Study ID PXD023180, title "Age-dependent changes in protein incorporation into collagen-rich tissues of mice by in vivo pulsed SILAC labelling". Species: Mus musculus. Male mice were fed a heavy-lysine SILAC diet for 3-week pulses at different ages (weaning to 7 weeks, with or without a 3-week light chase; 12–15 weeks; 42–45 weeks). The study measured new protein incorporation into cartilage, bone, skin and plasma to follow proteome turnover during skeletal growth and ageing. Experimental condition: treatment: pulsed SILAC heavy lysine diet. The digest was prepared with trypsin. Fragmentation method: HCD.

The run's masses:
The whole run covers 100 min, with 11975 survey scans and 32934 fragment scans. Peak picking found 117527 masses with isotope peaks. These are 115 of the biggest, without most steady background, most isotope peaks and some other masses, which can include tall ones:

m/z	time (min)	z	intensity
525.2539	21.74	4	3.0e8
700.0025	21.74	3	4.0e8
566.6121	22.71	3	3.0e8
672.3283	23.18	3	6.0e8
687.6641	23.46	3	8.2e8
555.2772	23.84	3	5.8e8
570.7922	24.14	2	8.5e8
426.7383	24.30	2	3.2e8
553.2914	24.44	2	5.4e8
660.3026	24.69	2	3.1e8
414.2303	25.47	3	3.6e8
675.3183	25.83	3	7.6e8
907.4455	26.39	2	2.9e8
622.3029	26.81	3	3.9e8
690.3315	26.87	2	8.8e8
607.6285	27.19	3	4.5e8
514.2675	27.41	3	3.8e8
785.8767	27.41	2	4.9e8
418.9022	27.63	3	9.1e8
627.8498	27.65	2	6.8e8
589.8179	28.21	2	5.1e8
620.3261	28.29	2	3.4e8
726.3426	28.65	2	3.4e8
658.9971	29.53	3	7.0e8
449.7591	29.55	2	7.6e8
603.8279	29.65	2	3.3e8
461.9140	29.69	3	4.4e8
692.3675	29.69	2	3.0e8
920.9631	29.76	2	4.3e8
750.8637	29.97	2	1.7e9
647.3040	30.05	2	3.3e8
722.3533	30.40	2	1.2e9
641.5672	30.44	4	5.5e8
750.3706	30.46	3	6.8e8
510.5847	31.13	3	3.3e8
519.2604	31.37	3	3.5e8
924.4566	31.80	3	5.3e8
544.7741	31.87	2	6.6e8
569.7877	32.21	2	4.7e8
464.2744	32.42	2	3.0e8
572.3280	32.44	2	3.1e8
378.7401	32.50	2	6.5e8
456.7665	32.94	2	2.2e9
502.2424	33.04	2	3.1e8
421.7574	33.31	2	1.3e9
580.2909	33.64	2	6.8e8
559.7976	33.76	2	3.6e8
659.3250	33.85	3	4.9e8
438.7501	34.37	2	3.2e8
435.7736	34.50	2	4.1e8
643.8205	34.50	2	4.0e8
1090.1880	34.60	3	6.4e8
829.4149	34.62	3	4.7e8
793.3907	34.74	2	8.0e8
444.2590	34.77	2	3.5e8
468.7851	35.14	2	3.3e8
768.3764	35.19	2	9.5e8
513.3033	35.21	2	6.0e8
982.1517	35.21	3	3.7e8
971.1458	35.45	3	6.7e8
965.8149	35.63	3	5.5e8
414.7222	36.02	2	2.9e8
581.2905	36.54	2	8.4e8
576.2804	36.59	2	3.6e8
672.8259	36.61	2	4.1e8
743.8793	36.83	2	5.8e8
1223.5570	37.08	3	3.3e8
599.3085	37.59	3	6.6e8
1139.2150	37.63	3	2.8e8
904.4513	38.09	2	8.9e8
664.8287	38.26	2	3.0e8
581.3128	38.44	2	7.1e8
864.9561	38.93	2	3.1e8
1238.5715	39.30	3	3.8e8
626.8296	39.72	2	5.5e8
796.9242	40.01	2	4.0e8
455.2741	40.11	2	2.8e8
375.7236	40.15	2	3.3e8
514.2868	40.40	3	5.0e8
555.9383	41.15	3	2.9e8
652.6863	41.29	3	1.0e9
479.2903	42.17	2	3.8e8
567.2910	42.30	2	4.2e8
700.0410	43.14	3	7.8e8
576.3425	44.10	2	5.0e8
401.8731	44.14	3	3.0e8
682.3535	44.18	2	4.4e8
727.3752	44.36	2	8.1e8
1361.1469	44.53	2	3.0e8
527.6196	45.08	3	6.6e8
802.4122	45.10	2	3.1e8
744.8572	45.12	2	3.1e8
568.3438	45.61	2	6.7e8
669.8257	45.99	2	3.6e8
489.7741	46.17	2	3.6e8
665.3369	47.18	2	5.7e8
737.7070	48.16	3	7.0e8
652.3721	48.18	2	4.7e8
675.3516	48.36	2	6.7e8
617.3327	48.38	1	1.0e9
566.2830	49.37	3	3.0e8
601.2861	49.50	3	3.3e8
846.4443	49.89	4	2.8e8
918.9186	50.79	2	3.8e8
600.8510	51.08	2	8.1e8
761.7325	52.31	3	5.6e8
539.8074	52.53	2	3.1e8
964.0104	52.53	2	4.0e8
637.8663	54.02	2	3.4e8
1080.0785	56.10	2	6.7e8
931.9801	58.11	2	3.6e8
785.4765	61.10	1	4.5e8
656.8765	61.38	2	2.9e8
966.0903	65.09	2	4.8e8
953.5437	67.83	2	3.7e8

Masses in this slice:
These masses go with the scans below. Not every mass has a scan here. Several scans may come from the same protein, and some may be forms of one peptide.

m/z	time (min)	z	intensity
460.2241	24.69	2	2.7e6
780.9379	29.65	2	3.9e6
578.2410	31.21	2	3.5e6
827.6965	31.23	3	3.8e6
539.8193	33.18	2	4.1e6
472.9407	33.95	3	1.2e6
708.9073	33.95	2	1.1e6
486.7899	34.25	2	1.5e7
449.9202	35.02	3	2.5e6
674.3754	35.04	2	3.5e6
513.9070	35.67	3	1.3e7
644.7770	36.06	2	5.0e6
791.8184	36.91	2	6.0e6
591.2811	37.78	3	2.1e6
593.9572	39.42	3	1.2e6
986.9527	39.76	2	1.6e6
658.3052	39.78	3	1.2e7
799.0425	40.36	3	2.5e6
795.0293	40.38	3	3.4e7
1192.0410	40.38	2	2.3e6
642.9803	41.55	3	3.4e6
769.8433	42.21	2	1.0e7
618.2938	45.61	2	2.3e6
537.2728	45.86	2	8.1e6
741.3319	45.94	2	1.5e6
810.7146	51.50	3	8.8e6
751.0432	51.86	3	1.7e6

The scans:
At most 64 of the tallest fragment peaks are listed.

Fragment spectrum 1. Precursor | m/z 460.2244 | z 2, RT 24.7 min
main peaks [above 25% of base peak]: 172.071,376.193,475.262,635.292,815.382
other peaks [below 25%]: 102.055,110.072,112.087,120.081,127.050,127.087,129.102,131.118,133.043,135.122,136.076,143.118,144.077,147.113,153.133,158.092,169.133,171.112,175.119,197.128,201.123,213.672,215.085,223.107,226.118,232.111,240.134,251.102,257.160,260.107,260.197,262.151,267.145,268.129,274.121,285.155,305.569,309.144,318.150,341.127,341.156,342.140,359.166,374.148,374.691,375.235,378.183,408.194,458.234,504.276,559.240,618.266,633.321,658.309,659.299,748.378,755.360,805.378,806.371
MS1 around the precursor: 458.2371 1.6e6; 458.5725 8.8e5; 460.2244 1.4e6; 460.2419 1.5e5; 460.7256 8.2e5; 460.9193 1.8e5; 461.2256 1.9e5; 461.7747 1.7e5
Candidate: NGLC(cam)VNSR
Reliability: 0.99
Not ruled out: n/a
Explained peaks: y1 (175.119), y2 (262.151), y3 (376.193), y4 (475.262), y5 (635.292), y5(2+) (318.150), y6 (748.378), y6(2+) (374.691), b2 (172.071), b3 (285.155), y1-17 (158.092), y3-17 (359.166), y4-17 (458.234), y5-17 (618.266), y5-18(2+) (309.144), b3-18 (267.145), b3-17 (268.129), a2 (144.077), a3 (257.160), int GL-28 (143.118), int GL (171.112), int C(cam)V-28 (232.111), int C(cam)V (260.107), int LC(cam) (274.121), int C(cam)VN (374.148), imm R-17 (112.087), imm C(cam) (133.043)

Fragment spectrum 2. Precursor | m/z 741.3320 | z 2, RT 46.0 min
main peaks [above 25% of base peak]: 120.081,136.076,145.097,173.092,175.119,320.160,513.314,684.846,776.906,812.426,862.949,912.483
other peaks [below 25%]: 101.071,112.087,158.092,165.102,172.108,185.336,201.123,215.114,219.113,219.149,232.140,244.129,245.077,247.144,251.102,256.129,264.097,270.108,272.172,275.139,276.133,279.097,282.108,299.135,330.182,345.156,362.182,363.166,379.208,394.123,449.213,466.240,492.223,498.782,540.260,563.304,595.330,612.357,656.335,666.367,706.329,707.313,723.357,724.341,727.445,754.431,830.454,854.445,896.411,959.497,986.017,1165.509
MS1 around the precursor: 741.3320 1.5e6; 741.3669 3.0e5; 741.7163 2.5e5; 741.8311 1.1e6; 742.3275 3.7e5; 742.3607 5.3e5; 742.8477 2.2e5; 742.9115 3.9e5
Candidate: YDDEECTLPIAGR
Reliability: 0.99
Not ruled out: n/a
Explained peaks: y1 (175.119), y2 (232.140), y5 (513.314), y7 (727.445), y8 (830.454), y9 (959.497), b2 (279.097), b3 (394.123), y1-17 (158.092), y2-17 (215.114), a2 (251.102), imm R-17 (112.087), imm Y (136.076)

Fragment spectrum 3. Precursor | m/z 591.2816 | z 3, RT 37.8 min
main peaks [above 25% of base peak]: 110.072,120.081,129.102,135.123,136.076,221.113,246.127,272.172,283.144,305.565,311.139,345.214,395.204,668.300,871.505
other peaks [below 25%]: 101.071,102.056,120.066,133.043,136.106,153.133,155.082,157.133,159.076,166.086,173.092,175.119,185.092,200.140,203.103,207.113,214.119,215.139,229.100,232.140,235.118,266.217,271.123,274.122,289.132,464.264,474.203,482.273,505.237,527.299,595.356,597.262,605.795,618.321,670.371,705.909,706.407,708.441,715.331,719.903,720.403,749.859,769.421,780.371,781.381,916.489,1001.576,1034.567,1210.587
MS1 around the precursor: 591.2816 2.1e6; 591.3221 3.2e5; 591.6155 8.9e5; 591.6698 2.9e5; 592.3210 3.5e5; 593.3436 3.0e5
Candidate: C(cam)IC(cam)KPGFQLASDGRY
Reliability: 0.85
Not ruled out: n/a
Explained peaks: y3 (395.204), y5 (597.262), y6 (668.300), y7 (781.381), y11 (1210.587), y11(2+) (605.795), y13(2+) (749.859), b2 (274.122), a1 (133.043), a2 (246.127), imm Q (101.071), imm F (120.081), imm Y (136.076)

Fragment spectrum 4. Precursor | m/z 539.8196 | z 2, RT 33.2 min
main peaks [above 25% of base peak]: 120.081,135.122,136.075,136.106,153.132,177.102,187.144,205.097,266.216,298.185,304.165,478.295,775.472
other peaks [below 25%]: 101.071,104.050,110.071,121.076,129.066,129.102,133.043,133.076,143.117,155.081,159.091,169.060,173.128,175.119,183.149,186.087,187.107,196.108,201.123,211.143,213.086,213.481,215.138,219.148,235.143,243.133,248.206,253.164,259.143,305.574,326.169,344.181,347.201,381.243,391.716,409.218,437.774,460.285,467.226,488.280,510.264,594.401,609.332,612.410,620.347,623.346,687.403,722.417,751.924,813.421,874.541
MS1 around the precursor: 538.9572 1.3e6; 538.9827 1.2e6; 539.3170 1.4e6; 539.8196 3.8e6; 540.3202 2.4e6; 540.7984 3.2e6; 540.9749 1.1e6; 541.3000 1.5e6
Candidate: GFVYK(+6)PDLK(+6)
Reliability: 0.99
Not ruled out: n/a
Explained peaks: y1 (153.132), y2 (266.216), y3 (381.243), y4 (478.295), y5 (612.410), y6 (775.472), y7 (874.541), y7(2+) (437.774), b2 (205.097), b3 (304.165), b4 (467.226), b7 (813.421), y1-18 (135.122), y1-17 (136.106), y2-18 (248.206), y4-18 (460.285), y5-18 (594.401), a2 (177.102), int PD (213.086), int YK(+6) (298.185), int PDL (326.169), int K(+6)PD (347.201), int YK(+6)PD (510.264), imm F (120.081), imm Y (136.075)

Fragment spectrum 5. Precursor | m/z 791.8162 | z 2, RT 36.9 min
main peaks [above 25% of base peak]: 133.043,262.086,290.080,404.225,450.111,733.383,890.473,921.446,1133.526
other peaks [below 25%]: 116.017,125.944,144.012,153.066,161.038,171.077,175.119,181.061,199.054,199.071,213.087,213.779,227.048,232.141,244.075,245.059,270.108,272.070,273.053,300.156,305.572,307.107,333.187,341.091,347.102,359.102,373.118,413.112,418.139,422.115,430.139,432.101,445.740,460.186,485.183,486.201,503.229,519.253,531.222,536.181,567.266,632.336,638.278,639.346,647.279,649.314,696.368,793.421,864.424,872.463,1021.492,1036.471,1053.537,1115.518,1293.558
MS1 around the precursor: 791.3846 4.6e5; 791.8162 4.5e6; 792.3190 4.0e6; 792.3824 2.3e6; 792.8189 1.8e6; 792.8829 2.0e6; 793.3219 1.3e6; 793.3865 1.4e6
Candidate: C(cam)EC(cam)PN(deam)GMTLDATGR
Reliability: 0.99
Not ruled out: n/a
Explained peaks: y1 (175.119), y2 (232.141), y3 (333.187), y4 (404.225), y5 (519.253), y6 (632.336), y7 (733.383), y8 (864.424), y9 (921.446), y10 (1036.471), y11 (1133.526), y11(2+) (567.266), y12 (1293.558), y12(2+) (647.279), b2 (290.080), b3 (450.111), y11-18 (1115.518), y12-18(2+) (638.278), b2-18 (272.070), b3-18 (432.101), a1 (133.043), a2 (262.086), a3 (422.115), int PN(deam) (213.087), int PN(deam)G (270.108), int LDA (300.156), int C(cam)PN(deam) (373.118), int C(cam)PN(deam)G (430.139)

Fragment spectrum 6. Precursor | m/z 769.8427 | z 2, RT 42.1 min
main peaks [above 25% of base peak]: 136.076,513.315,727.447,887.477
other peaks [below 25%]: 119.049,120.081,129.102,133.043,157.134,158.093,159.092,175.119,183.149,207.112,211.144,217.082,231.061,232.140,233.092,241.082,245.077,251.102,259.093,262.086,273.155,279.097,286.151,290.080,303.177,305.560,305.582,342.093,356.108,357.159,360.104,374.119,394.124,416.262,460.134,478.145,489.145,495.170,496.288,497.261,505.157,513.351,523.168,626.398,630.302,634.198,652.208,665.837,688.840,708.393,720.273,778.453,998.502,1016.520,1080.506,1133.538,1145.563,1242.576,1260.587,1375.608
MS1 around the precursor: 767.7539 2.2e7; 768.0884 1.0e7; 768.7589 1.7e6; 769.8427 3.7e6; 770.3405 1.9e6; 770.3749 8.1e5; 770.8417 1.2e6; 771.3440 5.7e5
Relative to scan 2, the neutral mass is about 57.02 Da heavier. The peaks in common include that scan's b2, b3, y1, y2, y5 and y7. Shifted by that mass: that scan's y8 to 887.477, y9 to 1016.520.
Candidate: YDDEEC(cam)TLPIAGR
Reliability: 0.99
Not ruled out: n/a
Explained peaks: y1 (175.119), y2 (232.140), y3 (303.177), y4 (416.262), y5 (513.315), y6 (626.398), y7 (727.447), y8 (887.477), y9 (1016.520), y10 (1145.563), y11 (1260.587), y12 (1375.608), b2 (279.097), b3 (394.124), b4 (523.168), b5 (652.208), y1-17 (158.093), y3-17 (286.151), y5-17 (496.288), y9-18 (998.502), y11-18 (1242.576), b4-18 (505.157), b5-18 (634.198), a2 (251.102), a4 (495.170), int LP-28 (183.149), int LP (211.144), int DE-28 (217.082), int DD (231.061), int EE-18 (241.082), int DE (245.077), int EE (259.093), int C(cam)T (262.086), int EC(cam) (290.080), int DDE-18 (342.093), int DEE-18 (356.108), int DDE (360.104), int DEE (374.119), int DDEE (489.145), imm C(cam) (133.043), imm Y (136.076)

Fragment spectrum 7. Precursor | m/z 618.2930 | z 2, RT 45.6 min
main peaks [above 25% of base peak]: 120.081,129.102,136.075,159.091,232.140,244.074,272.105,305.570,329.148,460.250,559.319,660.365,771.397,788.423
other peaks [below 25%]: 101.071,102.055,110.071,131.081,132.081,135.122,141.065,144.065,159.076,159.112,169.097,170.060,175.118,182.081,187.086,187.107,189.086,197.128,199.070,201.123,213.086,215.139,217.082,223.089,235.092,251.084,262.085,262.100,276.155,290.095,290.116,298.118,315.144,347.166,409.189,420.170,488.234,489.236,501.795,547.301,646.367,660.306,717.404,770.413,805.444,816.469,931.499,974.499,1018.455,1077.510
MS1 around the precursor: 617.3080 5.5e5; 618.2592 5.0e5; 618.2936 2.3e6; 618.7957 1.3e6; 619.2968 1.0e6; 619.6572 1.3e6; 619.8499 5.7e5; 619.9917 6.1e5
Candidate: GTCWQTVIDGR
Reliability: 0.99
Not ruled out: n/a
Explained peaks: y1 (175.118), y2 (232.140), y3 (347.166), y4 (460.250), y5 (559.319), y6 (660.365), y7 (788.423), y8 (974.499), y9 (1077.510), b2 (159.076), b3 (262.085), y7-18 (770.413), y7-17 (771.397), b2-18 (141.065), b3-18 (244.074), a2 (131.081), int TV (201.123), int CW-28 (262.100), int CW (290.095), int WQ (315.144), imm Q (101.071), imm W (159.091)

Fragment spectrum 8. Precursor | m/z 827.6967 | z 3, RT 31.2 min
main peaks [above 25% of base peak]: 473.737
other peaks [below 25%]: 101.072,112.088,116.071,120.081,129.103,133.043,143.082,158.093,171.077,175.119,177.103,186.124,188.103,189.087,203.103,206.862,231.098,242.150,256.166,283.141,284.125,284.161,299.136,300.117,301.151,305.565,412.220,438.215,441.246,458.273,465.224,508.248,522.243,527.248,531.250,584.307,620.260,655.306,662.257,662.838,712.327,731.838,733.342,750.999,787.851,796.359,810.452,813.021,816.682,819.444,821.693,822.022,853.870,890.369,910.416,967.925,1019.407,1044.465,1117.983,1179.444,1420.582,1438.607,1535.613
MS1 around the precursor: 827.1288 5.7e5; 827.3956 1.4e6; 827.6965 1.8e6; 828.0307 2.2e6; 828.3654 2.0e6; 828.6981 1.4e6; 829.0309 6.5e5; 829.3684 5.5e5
Candidate: TEC(cam)RDIDEC(cam)LQN(deam)GRIC(cam)NNGR
Reliability: 0.99
Not ruled out: n/a
Explained peaks: y1 (175.119), y5 (620.260), y6 (733.342), y8(2+) (473.737), y9(2+) (531.250), y12(2+) (731.838), y13(2+) (796.359), y14(2+) (853.870), y15(2+) (910.416), y16(2+) (967.925), y18(3+) (750.999), b2 (231.098), b5 (662.257), b7 (890.369), b8 (1019.407), b9 (1179.444), b11 (1420.582), b12 (1535.613), y1-17 (158.093), y8-17(2+) (465.224), y9-17 (1044.465), y13-17(2+) (787.851), a2 (203.103), precursor-18(3+) (821.693), precursor-17(3+) (822.022), int LQ (242.150), imm Q (101.072), imm R-17 (112.088), imm C(cam) (133.043)

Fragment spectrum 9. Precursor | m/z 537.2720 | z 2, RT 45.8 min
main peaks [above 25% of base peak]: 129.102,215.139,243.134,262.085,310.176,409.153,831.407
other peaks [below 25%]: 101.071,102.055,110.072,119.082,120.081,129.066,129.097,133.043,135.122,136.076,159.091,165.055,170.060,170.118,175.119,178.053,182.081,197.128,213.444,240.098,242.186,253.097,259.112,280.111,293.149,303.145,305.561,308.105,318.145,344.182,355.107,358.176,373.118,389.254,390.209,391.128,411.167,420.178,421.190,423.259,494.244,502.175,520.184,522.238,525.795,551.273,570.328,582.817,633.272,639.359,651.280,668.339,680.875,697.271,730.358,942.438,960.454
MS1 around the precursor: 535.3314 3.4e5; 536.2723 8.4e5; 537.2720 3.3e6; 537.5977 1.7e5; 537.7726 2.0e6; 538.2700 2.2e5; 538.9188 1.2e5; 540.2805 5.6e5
Candidate: LETC(cam)FLKY
Reliability: 0.99
Not ruled out: n/a
Explained peaks: y1 (182.081), y2 (310.176), y3 (423.259), y4 (570.328), y5 (730.358), y6 (831.407), y7 (960.454), b2 (243.134), b3 (344.182), b5 (651.280), y2-17 (293.149), y7-18 (942.438), b5-18 (633.272), a2 (215.139), int LK (242.186), int TC(cam) (262.085), int C(cam)F-28 (280.111), int C(cam)F (308.105), int ETC(cam)-18 (373.118), int FLK (389.254), int ETC(cam) (391.128), int TC(cam)F (409.153), int C(cam)FL (421.190), int TC(cam)FL (522.238), imm E (102.055), imm F (120.081), imm C(cam) (133.043), imm Y (136.076)

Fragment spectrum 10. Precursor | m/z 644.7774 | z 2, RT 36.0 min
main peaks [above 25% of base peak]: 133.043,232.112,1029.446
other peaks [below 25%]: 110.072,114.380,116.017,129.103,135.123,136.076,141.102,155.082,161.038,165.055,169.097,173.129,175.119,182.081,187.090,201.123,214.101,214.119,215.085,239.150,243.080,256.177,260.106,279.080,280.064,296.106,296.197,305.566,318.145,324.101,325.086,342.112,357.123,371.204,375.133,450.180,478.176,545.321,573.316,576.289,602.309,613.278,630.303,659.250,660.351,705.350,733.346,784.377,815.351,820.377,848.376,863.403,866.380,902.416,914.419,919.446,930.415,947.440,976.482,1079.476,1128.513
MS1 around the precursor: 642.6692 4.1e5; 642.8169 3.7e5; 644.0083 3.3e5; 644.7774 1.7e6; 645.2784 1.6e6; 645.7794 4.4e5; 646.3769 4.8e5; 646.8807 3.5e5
Candidate: C(cam)VDVRPGYC(cam)Y
Reliability: 0.99
Not ruled out: n/a
Explained peaks: y1 (182.081), y2 (342.112), y5 (659.250), y6 (815.351), y7 (914.419), y8 (1029.446), y9 (1128.513), b2 (260.106), b3 (375.133), b5 (630.303), b7 (784.377), b8 (947.440), y2-18 (324.101), b3-18 (357.123), b5-17 (613.278), b8-17 (930.415), a1 (133.043), a2 (232.112), a5 (602.309), a8 (919.446), int PG (155.082), int VR (256.177), int PGY (318.145), int DVR (371.204), int PGYC(cam) (478.176), imm Y (136.076)

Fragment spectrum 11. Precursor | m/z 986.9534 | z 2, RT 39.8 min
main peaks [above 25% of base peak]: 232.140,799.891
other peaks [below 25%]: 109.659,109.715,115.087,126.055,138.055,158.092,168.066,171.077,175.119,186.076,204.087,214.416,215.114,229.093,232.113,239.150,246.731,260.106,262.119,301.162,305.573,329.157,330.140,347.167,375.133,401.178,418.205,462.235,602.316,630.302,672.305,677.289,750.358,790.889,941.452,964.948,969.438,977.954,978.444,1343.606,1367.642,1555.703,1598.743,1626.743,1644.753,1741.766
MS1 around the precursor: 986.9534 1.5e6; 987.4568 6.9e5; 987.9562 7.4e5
Compared with scan 10, the neutral mass is about 684.35 Da heavier. The peaks in common include that scan's b2, b3 and b5. Moved by the same mass: that scan's y5 to 1343.606 (y12 here).
Candidate: C(cam)VDVRPGYC(cam)YTALAN(deam)GR
Reliability: 0.99
Not ruled out: n/a
Explained peaks: y1 (175.119), y2 (232.140), y3 (347.167), y4 (418.205), y12 (1343.606), y12(2+) (672.305), y13(2+) (750.358), y14(2+) (799.891), b2 (260.106), b3 (375.133), b5 (630.302), b13 (1555.703), b14 (1626.743), b15 (1741.766), y1-17 (158.092), y2-17 (215.114), y3-18 (329.157), y3-17 (330.140), y4-17 (401.178), y14-18(2+) (790.889), b11-18(2+) (677.289), a2 (232.113), a14 (1598.743), precursor-18(2+) (977.954), precursor-17(2+) (978.444)

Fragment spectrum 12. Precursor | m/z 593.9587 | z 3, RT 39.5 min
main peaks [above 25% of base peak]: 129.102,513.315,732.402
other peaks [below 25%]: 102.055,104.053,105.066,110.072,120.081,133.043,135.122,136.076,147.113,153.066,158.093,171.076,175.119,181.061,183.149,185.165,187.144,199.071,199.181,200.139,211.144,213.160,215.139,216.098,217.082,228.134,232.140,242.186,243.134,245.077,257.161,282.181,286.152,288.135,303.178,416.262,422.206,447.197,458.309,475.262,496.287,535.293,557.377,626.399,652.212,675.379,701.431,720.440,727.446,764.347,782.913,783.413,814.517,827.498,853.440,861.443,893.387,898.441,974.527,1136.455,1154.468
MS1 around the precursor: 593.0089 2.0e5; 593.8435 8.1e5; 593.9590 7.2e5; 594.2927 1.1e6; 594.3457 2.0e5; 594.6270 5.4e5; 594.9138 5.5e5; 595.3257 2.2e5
Against scan 6, this peptide measures about 241.18 Da heavier. Shared peaks include that scan's y1, y2, y3, y4, y5, y6 and y7. Moved by the same mass: scan 6's b4 to 764.347 (b6 here), b5 to 893.387 (b7 here).
Candidate: LKYDDEEC(cam)TLPIAGR
Reliability: 0.99
Not ruled out: n/a
Explained peaks: y1 (175.119), y2 (232.140), y3 (303.178), y4 (416.262), y5 (513.315), y5(2+) (257.161), y6 (626.399), y7 (727.446), b2 (242.186), b6 (764.347), b7 (893.387), b7(2+) (447.197), b9 (1154.468), y1-17 (158.093), y3-17 (286.152), y5-17 (496.287), b9-18 (1136.455), int PIA (282.181), imm E (102.055), imm C(cam) (133.043), imm Y (136.076)

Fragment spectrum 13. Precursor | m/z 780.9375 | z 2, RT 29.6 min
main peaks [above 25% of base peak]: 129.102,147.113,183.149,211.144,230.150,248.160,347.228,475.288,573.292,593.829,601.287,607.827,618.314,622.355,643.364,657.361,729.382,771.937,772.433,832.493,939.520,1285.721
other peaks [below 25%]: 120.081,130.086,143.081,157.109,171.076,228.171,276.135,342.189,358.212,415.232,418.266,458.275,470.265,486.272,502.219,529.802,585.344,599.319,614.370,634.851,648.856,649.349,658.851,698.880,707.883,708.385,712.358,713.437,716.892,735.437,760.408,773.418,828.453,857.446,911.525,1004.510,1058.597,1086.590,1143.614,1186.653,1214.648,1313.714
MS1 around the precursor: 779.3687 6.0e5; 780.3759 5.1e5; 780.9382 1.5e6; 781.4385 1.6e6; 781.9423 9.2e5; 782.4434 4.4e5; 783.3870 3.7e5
Candidate: RGQC(cam)VKPLFGAVTK
Reliability: 0.99
Not ruled out: n/a
Explained peaks: y1 (147.113), y2 (248.160), y3 (347.228), y4 (418.266), y5 (475.288), y6 (622.355), y7 (735.437), y8 (832.493), b3 (342.189), b4 (502.219), b5 (601.287), b6 (729.382), b8 (939.520), b8(2+) (470.265), b9 (1086.590), b10 (1143.614), b11 (1214.648), b11(2+) (607.827), b12 (1313.714), b12(2+) (657.361), b13(2+) (707.883), y1-18 (129.102), y1-17 (130.086), y2-18 (230.150), b6-17 (712.358), b11-17(2+) (599.319), b13-18(2+) (698.880), a5 (573.292), a8 (911.525), a9 (1058.597), a11 (1186.653), a12 (1285.721), precursor-18(2+) (771.937), int PL-28 (183.149), int PL (211.144), int VK (228.171), int FGA (276.135), int PLF (358.212), int PLFG (415.232), int PLFGA (486.272), int PLFGAV (585.344), imm F (120.081), b13(2+) 13C (708.385)

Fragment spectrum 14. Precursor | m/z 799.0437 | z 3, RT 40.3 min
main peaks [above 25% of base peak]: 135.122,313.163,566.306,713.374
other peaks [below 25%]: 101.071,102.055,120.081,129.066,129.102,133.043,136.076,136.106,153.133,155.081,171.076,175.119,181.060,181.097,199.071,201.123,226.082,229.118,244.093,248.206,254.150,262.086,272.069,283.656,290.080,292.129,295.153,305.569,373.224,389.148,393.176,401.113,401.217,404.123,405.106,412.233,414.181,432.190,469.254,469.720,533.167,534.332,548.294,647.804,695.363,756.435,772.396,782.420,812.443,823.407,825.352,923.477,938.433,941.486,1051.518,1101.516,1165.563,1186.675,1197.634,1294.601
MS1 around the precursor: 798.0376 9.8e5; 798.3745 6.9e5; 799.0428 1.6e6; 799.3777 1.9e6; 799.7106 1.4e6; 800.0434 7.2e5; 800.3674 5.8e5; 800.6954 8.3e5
Candidate: IK(+6)GTQC(cam)EDINEC(cam)EVFPGVC(cam)K(+6)
Reliability: 0.99
Not ruled out: n/a
Explained peaks: y1 (153.133), y2 (313.163), y3 (412.233), y4 (469.254), y5 (566.306), y5(2+) (283.656), y6 (713.374), y7 (812.443), y8 (941.486), y9 (1101.516), b2 (248.206), b5 (534.332), b7 (823.407), b8 (938.433), b8(2+) (469.720), b9 (1051.518), b10 (1165.563), b11 (1294.601), b11(2+) (647.804), y1-18 (135.122), y1-17 (136.106), y2-18 (295.153), y8-18 (923.477), int PG (155.081), int DI-28 (201.123), int NE-18 (226.082), int DI (229.118), int NE (244.093), int PGV (254.150), int C(cam)E-28 (262.086), int C(cam)E-18 (272.069), int C(cam)E (290.080), int C(cam)EV (389.148), int VFPG (401.217), int NEC(cam) (404.123), int C(cam)ED (405.106), int PGVC(cam) (414.181), int QC(cam)ED (533.167), imm Q (101.071), imm E (102.055), imm F (120.081), imm C(cam) (133.043)

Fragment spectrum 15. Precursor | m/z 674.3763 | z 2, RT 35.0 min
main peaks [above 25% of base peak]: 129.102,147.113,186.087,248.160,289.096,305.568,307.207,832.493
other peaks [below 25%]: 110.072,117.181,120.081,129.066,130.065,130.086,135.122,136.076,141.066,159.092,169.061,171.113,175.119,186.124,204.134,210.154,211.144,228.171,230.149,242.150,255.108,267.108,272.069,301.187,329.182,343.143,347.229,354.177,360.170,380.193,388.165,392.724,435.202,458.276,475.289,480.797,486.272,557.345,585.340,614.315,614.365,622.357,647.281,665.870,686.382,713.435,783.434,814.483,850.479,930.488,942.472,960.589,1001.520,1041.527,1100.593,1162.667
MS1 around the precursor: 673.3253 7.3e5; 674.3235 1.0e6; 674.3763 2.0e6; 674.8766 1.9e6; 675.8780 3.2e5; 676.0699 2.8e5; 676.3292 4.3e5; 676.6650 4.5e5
Relative to scan 13, this peptide measures about 213.12 Da lighter. The peaks in common include scan 13's y1, y2, y3, y5, y6 and y8. Shifted by that mass: that scan's b4 to 289.096 (b3 here), b5 to 388.165 (b4 here), b10 to 930.488 (b9 here), b11 to 1001.520 (b10 here), b12 to 1100.593 (b11 here).
Candidate: GQCVKPLFGAVTK
Reliability: 0.99
Not ruled out: n/a
Explained peaks: y1 (147.113), y2 (248.160), y3 (347.229), y5 (475.289), y6 (622.357), y8 (832.493), y9 (960.589), y9(2+) (480.797), y11 (1162.667), b2 (186.087), b3 (289.096), b4 (388.165), b9 (930.488), b10 (1001.520), b11 (1100.593), y1-18 (129.102), y1-17 (130.086), y2-18 (230.149), y8-18 (814.483), b2-17 (169.061), b3-17 (272.069), a4 (360.170), precursor-17(2+) (665.870), int GA (129.066), int AV (171.113), int PL (211.144), int VK (228.171), int GAVT (329.182), int PLFGA (486.272), int PLFGAV (585.340), imm F (120.081)

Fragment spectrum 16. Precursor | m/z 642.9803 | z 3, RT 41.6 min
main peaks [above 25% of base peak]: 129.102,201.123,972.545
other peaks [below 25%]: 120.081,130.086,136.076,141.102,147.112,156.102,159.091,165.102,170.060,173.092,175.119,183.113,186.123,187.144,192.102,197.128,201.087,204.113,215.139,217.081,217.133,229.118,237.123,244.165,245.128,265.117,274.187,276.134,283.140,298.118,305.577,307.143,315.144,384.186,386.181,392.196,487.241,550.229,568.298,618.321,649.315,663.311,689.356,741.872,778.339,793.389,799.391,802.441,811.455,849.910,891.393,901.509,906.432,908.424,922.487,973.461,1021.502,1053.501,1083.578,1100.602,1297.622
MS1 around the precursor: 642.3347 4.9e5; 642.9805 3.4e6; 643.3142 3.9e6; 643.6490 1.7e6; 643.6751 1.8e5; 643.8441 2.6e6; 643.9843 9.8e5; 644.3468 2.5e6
Candidate: DITN(deam)GKPFFKDINEC(cam)K
Reliability: 0.99
Not ruled out: n/a
Explained peaks: y1 (147.112), y2 (307.143), y4 (550.229), y5 (663.311), y6 (778.339), y7 (906.432), y8 (1053.501), y10 (1297.622), y10(2+) (649.315), y12(2+) (741.872), y13(2+) (799.391), y14(2+) (849.910), b2 (229.118), b9 (1021.502), b12(2+) (689.356), y1-18 (129.102), y1-17 (130.086), a2 (201.123), int PFF (392.196), imm F (120.081)

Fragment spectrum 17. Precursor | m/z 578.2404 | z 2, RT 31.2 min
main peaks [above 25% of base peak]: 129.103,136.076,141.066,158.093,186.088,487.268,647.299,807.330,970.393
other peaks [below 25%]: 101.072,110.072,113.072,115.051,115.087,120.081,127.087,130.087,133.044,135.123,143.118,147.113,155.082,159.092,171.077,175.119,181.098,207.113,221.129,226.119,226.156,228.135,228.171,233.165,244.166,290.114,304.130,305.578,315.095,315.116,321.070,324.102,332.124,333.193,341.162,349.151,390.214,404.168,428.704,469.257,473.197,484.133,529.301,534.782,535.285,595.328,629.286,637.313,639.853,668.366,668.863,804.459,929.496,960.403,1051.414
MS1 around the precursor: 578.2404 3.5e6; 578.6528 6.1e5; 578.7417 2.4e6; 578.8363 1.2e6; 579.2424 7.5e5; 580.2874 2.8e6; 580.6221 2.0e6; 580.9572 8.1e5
Candidate: NAYC(cam)C(cam)PGWK
Reliability: 0.99
Not ruled out: n/a
Explained peaks: y1 (147.113), y2 (333.193), y3 (390.214), y4 (487.268), y5 (647.299), y6 (807.330), y6(2+) (404.168), y7 (970.393), b2 (186.088), b3 (349.151), y1-18 (129.103), y1-17 (130.087), y4-18 (469.257), b3-17 (332.124), a2 (158.093), int PG-28 (127.087), int PG (155.082), int C(cam)C(cam) (321.070), int YC(cam) (324.102), int PGW (341.162), int YC(cam)C(cam) (484.133), imm C(cam) (133.044), imm Y (136.076), imm W (159.092)

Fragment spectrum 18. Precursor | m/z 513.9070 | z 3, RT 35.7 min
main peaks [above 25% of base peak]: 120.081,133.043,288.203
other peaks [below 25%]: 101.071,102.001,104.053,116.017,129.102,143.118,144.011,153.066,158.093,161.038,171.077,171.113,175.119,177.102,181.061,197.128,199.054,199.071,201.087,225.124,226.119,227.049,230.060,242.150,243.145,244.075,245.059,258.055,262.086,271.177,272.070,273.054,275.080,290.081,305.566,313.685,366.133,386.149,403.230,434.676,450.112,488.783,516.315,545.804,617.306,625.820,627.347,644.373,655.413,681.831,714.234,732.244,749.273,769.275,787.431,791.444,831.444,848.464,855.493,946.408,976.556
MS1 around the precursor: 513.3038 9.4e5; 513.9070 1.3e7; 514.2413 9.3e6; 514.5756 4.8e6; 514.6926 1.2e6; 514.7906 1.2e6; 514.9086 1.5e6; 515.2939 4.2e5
Candidate: C(cam)EC(cam)NKGFQLDIR
Reliability: 0.99
Not ruled out: n/a
Explained peaks: y1 (175.119), y2 (288.203), y3 (403.230), y4 (516.315), y5 (644.373), y6 (791.444), y7 (848.464), y8 (976.556), y8(2+) (488.783), y9(2+) (545.804), y10(2+) (625.820), b2 (290.081), b3 (450.112), b6 (749.273), y1-17 (158.093), y2-17 (271.177), y5-17 (627.347), y5-18(2+) (313.685), y7-17 (831.444), y10-17(2+) (617.306), y11-17(2+) (681.831), b2-18 (272.070), b6-17 (732.244), b6-18(2+) (366.133), a1 (133.043), a2 (262.086), int QL (242.150), int NK (243.145), int C(cam)N (275.080), imm Q (101.071), imm F (120.081)

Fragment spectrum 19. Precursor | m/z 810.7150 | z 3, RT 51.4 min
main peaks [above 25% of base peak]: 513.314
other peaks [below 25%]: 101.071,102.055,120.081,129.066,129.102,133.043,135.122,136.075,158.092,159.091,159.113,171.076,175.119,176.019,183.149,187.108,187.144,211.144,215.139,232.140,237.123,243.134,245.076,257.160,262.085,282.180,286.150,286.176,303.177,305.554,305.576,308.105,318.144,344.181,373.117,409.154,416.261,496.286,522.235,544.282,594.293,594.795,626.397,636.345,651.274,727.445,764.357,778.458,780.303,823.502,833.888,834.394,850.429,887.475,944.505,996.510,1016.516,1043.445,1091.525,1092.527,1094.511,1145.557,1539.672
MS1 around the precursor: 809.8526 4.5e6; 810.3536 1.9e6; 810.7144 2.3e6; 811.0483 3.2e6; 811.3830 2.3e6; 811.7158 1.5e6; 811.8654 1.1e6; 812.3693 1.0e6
Against scan 12, the neutral mass is about 650.27 Da heavier. The peaks in common include scan 12's y1, y2, y3, y4, y5, y5(2+), y6 and y7.
Candidate: LETC(cam)FLKYDDEEC(cam)TLPIAGR
Reliability: 0.99
Not ruled out: n/a
Explained peaks: y1 (175.119), y2 (232.140), y3 (303.177), y4 (416.261), y5 (513.314), y5(2+) (257.160), y6 (626.397), y7 (727.445), y8 (887.475), y9 (1016.516), y10 (1145.557), y14(2+) (833.888), y18(2+) (1094.511), b2 (243.134), b3 (344.181), b5 (651.274), b6 (764.357), y1-17 (158.092), y3-17 (286.150), y5-17 (496.286), a2 (215.139), int AG-28 (101.071), int AG (129.066), int LP-28 (183.149), int LP (211.144), int DE (245.076), int TC(cam) (262.085), int PIA (282.180), int C(cam)F (308.105), int TC(cam)F (409.154), int TC(cam)FL (522.235), imm E (102.055), imm F (120.081), imm C(cam) (133.043), imm Y (136.075), y14(2+) 13C (834.394)

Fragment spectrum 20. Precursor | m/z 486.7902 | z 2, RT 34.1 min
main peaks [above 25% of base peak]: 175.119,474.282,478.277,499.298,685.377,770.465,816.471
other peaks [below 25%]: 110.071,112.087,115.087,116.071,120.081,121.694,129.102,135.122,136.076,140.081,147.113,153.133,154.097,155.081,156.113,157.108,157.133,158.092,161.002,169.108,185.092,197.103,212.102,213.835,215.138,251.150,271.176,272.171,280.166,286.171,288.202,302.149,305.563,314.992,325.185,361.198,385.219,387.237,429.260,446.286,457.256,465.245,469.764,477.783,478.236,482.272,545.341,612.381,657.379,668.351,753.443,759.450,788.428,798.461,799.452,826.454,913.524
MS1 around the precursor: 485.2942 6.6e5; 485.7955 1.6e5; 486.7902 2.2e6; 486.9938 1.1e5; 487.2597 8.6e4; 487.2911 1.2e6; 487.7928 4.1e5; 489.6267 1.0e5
Candidate: RGFIPNIR
Reliability: 0.99
Not ruled out: n/a
Explained peaks: y1 (175.119), y2 (288.202), y4 (499.298), y5 (612.381), y6 (759.450), y7 (816.471), b3 (361.198), b4 (474.282), b5(2+) (286.171), b6 (685.377), b7 (798.461), y1-18 (157.108), y1-17 (158.092), y2-17 (271.176), y3-17 (385.219), y4-17 (482.272), y7-17 (799.452), b2-17 (197.103), b4-17 (457.256), b6-17 (668.351), a4 (446.286), a6 (657.379), a7 (770.465), precursor-18(2+) (477.783), precursor-17(2+) (478.277), int PN (212.102), int IPN (325.185), imm R-17 (112.087), imm F (120.081)

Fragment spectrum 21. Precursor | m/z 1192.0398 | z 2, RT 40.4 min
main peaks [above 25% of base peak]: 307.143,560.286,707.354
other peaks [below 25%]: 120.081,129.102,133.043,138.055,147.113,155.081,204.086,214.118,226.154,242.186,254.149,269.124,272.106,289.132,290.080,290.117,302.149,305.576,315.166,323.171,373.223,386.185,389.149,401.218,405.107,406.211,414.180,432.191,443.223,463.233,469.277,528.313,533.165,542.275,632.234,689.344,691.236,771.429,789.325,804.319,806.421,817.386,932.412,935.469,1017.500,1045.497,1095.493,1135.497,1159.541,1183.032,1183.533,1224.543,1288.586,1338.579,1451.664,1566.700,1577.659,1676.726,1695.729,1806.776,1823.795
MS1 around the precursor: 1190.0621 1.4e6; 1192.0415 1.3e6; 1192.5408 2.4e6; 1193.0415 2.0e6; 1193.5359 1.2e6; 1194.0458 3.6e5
Candidate: IKGTQC(cam)EDINEC(cam)EVFPGVC(cam)K
Reliability: 0.99
Not ruled out: n/a
Explained peaks: y1 (147.113), y2 (307.143), y3 (406.211), y4 (463.233), y5 (560.286), y6 (707.354), y7 (806.421), y8 (935.469), y9 (1095.493), y10 (1224.543), y11 (1338.579), y12 (1451.664), y13 (1566.700), y14 (1695.729), y19(2+) (1135.497), b2 (242.186), b5 (528.313), b7 (817.386), b8 (932.412), b9 (1045.497), b10 (1159.541), b11 (1288.586), b13 (1577.659), b13(2+) (789.325), b14 (1676.726), b15 (1823.795), y1-18 (129.102), y2-18 (289.132), y2-17 (290.117), b15-17 (1806.776), a9 (1017.500), precursor-18(2+) (1183.032), precursor-17(2+) (1183.533), int PG (155.081), int PGV (254.149), int C(cam)E (290.080), int FPG (302.149), int C(cam)EV (389.149), int VFPG (401.218), int C(cam)ED (405.107), int PGVC(cam) (414.180), int QC(cam)ED (533.165), imm F (120.081), imm C(cam) (133.043)

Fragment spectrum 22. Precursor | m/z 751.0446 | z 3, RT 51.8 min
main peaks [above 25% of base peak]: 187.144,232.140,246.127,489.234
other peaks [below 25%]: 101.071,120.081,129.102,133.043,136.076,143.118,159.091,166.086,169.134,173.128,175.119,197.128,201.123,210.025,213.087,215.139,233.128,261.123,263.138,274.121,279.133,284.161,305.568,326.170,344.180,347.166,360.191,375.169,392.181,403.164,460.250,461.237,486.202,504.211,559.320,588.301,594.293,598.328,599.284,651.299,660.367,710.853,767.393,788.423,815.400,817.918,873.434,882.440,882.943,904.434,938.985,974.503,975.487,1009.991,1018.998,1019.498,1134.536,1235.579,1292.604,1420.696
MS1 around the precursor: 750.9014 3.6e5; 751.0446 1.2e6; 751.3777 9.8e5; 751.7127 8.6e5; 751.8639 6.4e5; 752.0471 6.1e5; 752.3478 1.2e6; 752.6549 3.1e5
Against scan 7, this peptide measures about 1015.54 Da heavier. Shared peaks include scan 7's y1, y2, y3, y4, y5, y6, y7 and y8.
Candidate: TIC(cam)IETIKGTC(cam)WQTVIDGR
Reliability: 0.99
Not ruled out: n/a
Explained peaks: y1 (175.119), y2 (232.140), y3 (347.166), y4 (460.250), y5 (559.320), y6 (660.367), y7 (788.423), y8 (974.503), y9 (1134.536), y10 (1235.579), y11 (1292.604), y12 (1420.696), y12(2+) (710.853), y13(2+) (767.393), y14(2+) (817.918), y15(2+) (882.440), y16(2+) (938.985), y17(2+) (1018.998), b2 (215.139), b3 (375.169), y15-18(2+) (873.434), y17-18(2+) (1009.991), b2-18 (197.128), b5-18 (599.284), a2 (187.144), int TV-28 (173.128), int TV (201.123), int IC(cam)-28 (246.127), int IC(cam) (274.121), int IET-18 (326.170), int IET (344.180), int C(cam)IE (403.164), int C(cam)IET (504.211), imm Q (101.071), imm C(cam) (133.043), imm W (159.091), y15(2+) 13C (882.943), y17(2+) 13C (1019.498)

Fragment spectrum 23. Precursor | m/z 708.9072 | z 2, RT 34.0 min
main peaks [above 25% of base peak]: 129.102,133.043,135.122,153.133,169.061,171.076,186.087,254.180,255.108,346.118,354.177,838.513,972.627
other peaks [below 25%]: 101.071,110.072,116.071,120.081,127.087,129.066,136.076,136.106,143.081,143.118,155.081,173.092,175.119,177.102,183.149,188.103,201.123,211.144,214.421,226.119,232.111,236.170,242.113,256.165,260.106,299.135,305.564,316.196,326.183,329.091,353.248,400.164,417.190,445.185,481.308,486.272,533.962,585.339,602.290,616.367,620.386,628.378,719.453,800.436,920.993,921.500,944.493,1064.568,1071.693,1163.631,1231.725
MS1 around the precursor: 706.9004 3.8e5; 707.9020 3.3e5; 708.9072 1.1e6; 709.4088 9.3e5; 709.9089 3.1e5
Candidate: GQC(cam)VK(+6)PLFGAVTK(+6)
Reliability: 0.99
Not ruled out: n/a
Explained peaks: y1 (153.133), y2 (254.180), y3 (353.248), y5 (481.308), y6 (628.378), y8 (838.513), y9 (972.627), y10 (1071.693), y11 (1231.725), y11(2+) (616.367), b2 (186.087), b3 (346.118), b4 (445.185), b10 (1064.568), b11 (1163.631), y1-18 (135.122), y1-17 (136.106), y2-18 (236.170), b2-17 (169.061), b3-17 (329.091), a4 (417.190), int GA (129.066), int PL-28 (183.149), int VT (201.123), int PL (211.144), int C(cam)V-28 (232.111), int C(cam)V (260.106), int PLFGA (486.272), int PLFGAV (585.339), imm Q (101.071), imm F (120.081), imm C(cam) (133.043)

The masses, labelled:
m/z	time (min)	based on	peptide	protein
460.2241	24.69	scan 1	NGLC(cam)VNSR	Fbn1
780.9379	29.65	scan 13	RGQC(cam)VKPLFGAVTK	Fbn1
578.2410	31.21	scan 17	NAYC(cam)C(cam)PGWK	Fbn1
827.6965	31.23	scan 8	TEC(cam)RDIDEC(cam)LQN(deam)GRIC(cam)NNGR	Fbn1
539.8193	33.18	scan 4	GFVYK(+6)PDLK(+6)	Fbn1
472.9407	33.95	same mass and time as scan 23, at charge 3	GQC(cam)VK(+6)PLFGAVTK(+6)	Fbn1
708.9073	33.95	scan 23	GQC(cam)VK(+6)PLFGAVTK(+6)	Fbn1
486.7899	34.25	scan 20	RGFIPNIR	Fbn1 (or a close relative)
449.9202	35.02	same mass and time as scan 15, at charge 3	GQCVKPLFGAVTK	Fbn1
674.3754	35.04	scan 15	GQCVKPLFGAVTK	Fbn1
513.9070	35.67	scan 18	C(cam)EC(cam)NKGFQLDIR	Fbn1
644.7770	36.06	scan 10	C(cam)VDVRPGYC(cam)Y	Fbn1
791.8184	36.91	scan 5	C(cam)EC(cam)PN(deam)GMTLDATGR	Fbn1
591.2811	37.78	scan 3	C(cam)IC(cam)KPGFQLASDGRY	Fbn1
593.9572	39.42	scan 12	LKYDDEEC(cam)TLPIAGR	Fbn1
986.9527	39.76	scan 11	C(cam)VDVRPGYC(cam)YTALAN(deam)GR	Fbn1
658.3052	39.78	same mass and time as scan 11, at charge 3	C(cam)VDVRPGYC(cam)YTALAN(deam)GR	Fbn1
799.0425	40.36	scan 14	IK(+6)GTQC(cam)EDINEC(cam)EVFPGVC(cam)K(+6)	Fbn1
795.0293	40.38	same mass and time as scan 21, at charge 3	IKGTQC(cam)EDINEC(cam)EVFPGVC(cam)K	Fbn1
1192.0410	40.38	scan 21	IKGTQC(cam)EDINEC(cam)EVFPGVC(cam)K	Fbn1
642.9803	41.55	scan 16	DITN(deam)GKPFFKDINEC(cam)K	Fbn1
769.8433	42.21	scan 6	YDDEEC(cam)TLPIAGR	Fbn1
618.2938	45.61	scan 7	GTCWQTVIDGR	Fbn1
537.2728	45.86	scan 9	LETC(cam)FLKY	Fbn1
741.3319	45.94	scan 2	YDDEECTLPIAGR	Fbn1
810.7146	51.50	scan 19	LETC(cam)FLKYDDEEC(cam)TLPIAGR	Fbn1
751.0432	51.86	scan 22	TIC(cam)IETIKGTC(cam)WQTVIDGR	Fbn1

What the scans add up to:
- Scans 1, 2, 3, 4, 5, 6, 7, 8, 9, 10, 11, 12, 13, 14, 15, 16, 17, 18, 19, 20, 21, 22 and 23: 20 peptides of Fibrillin-1 (Fbn1, Q61554). These scans cover residues 64-72, 233-240, 328-344, 476-487, 528-547, 598-612, 669-682, 797-805, 845-863, 905-932, 937-950, 957-976 and 1020-1035 of its 2873 residues. 1 of the peptides could also come from a close relative.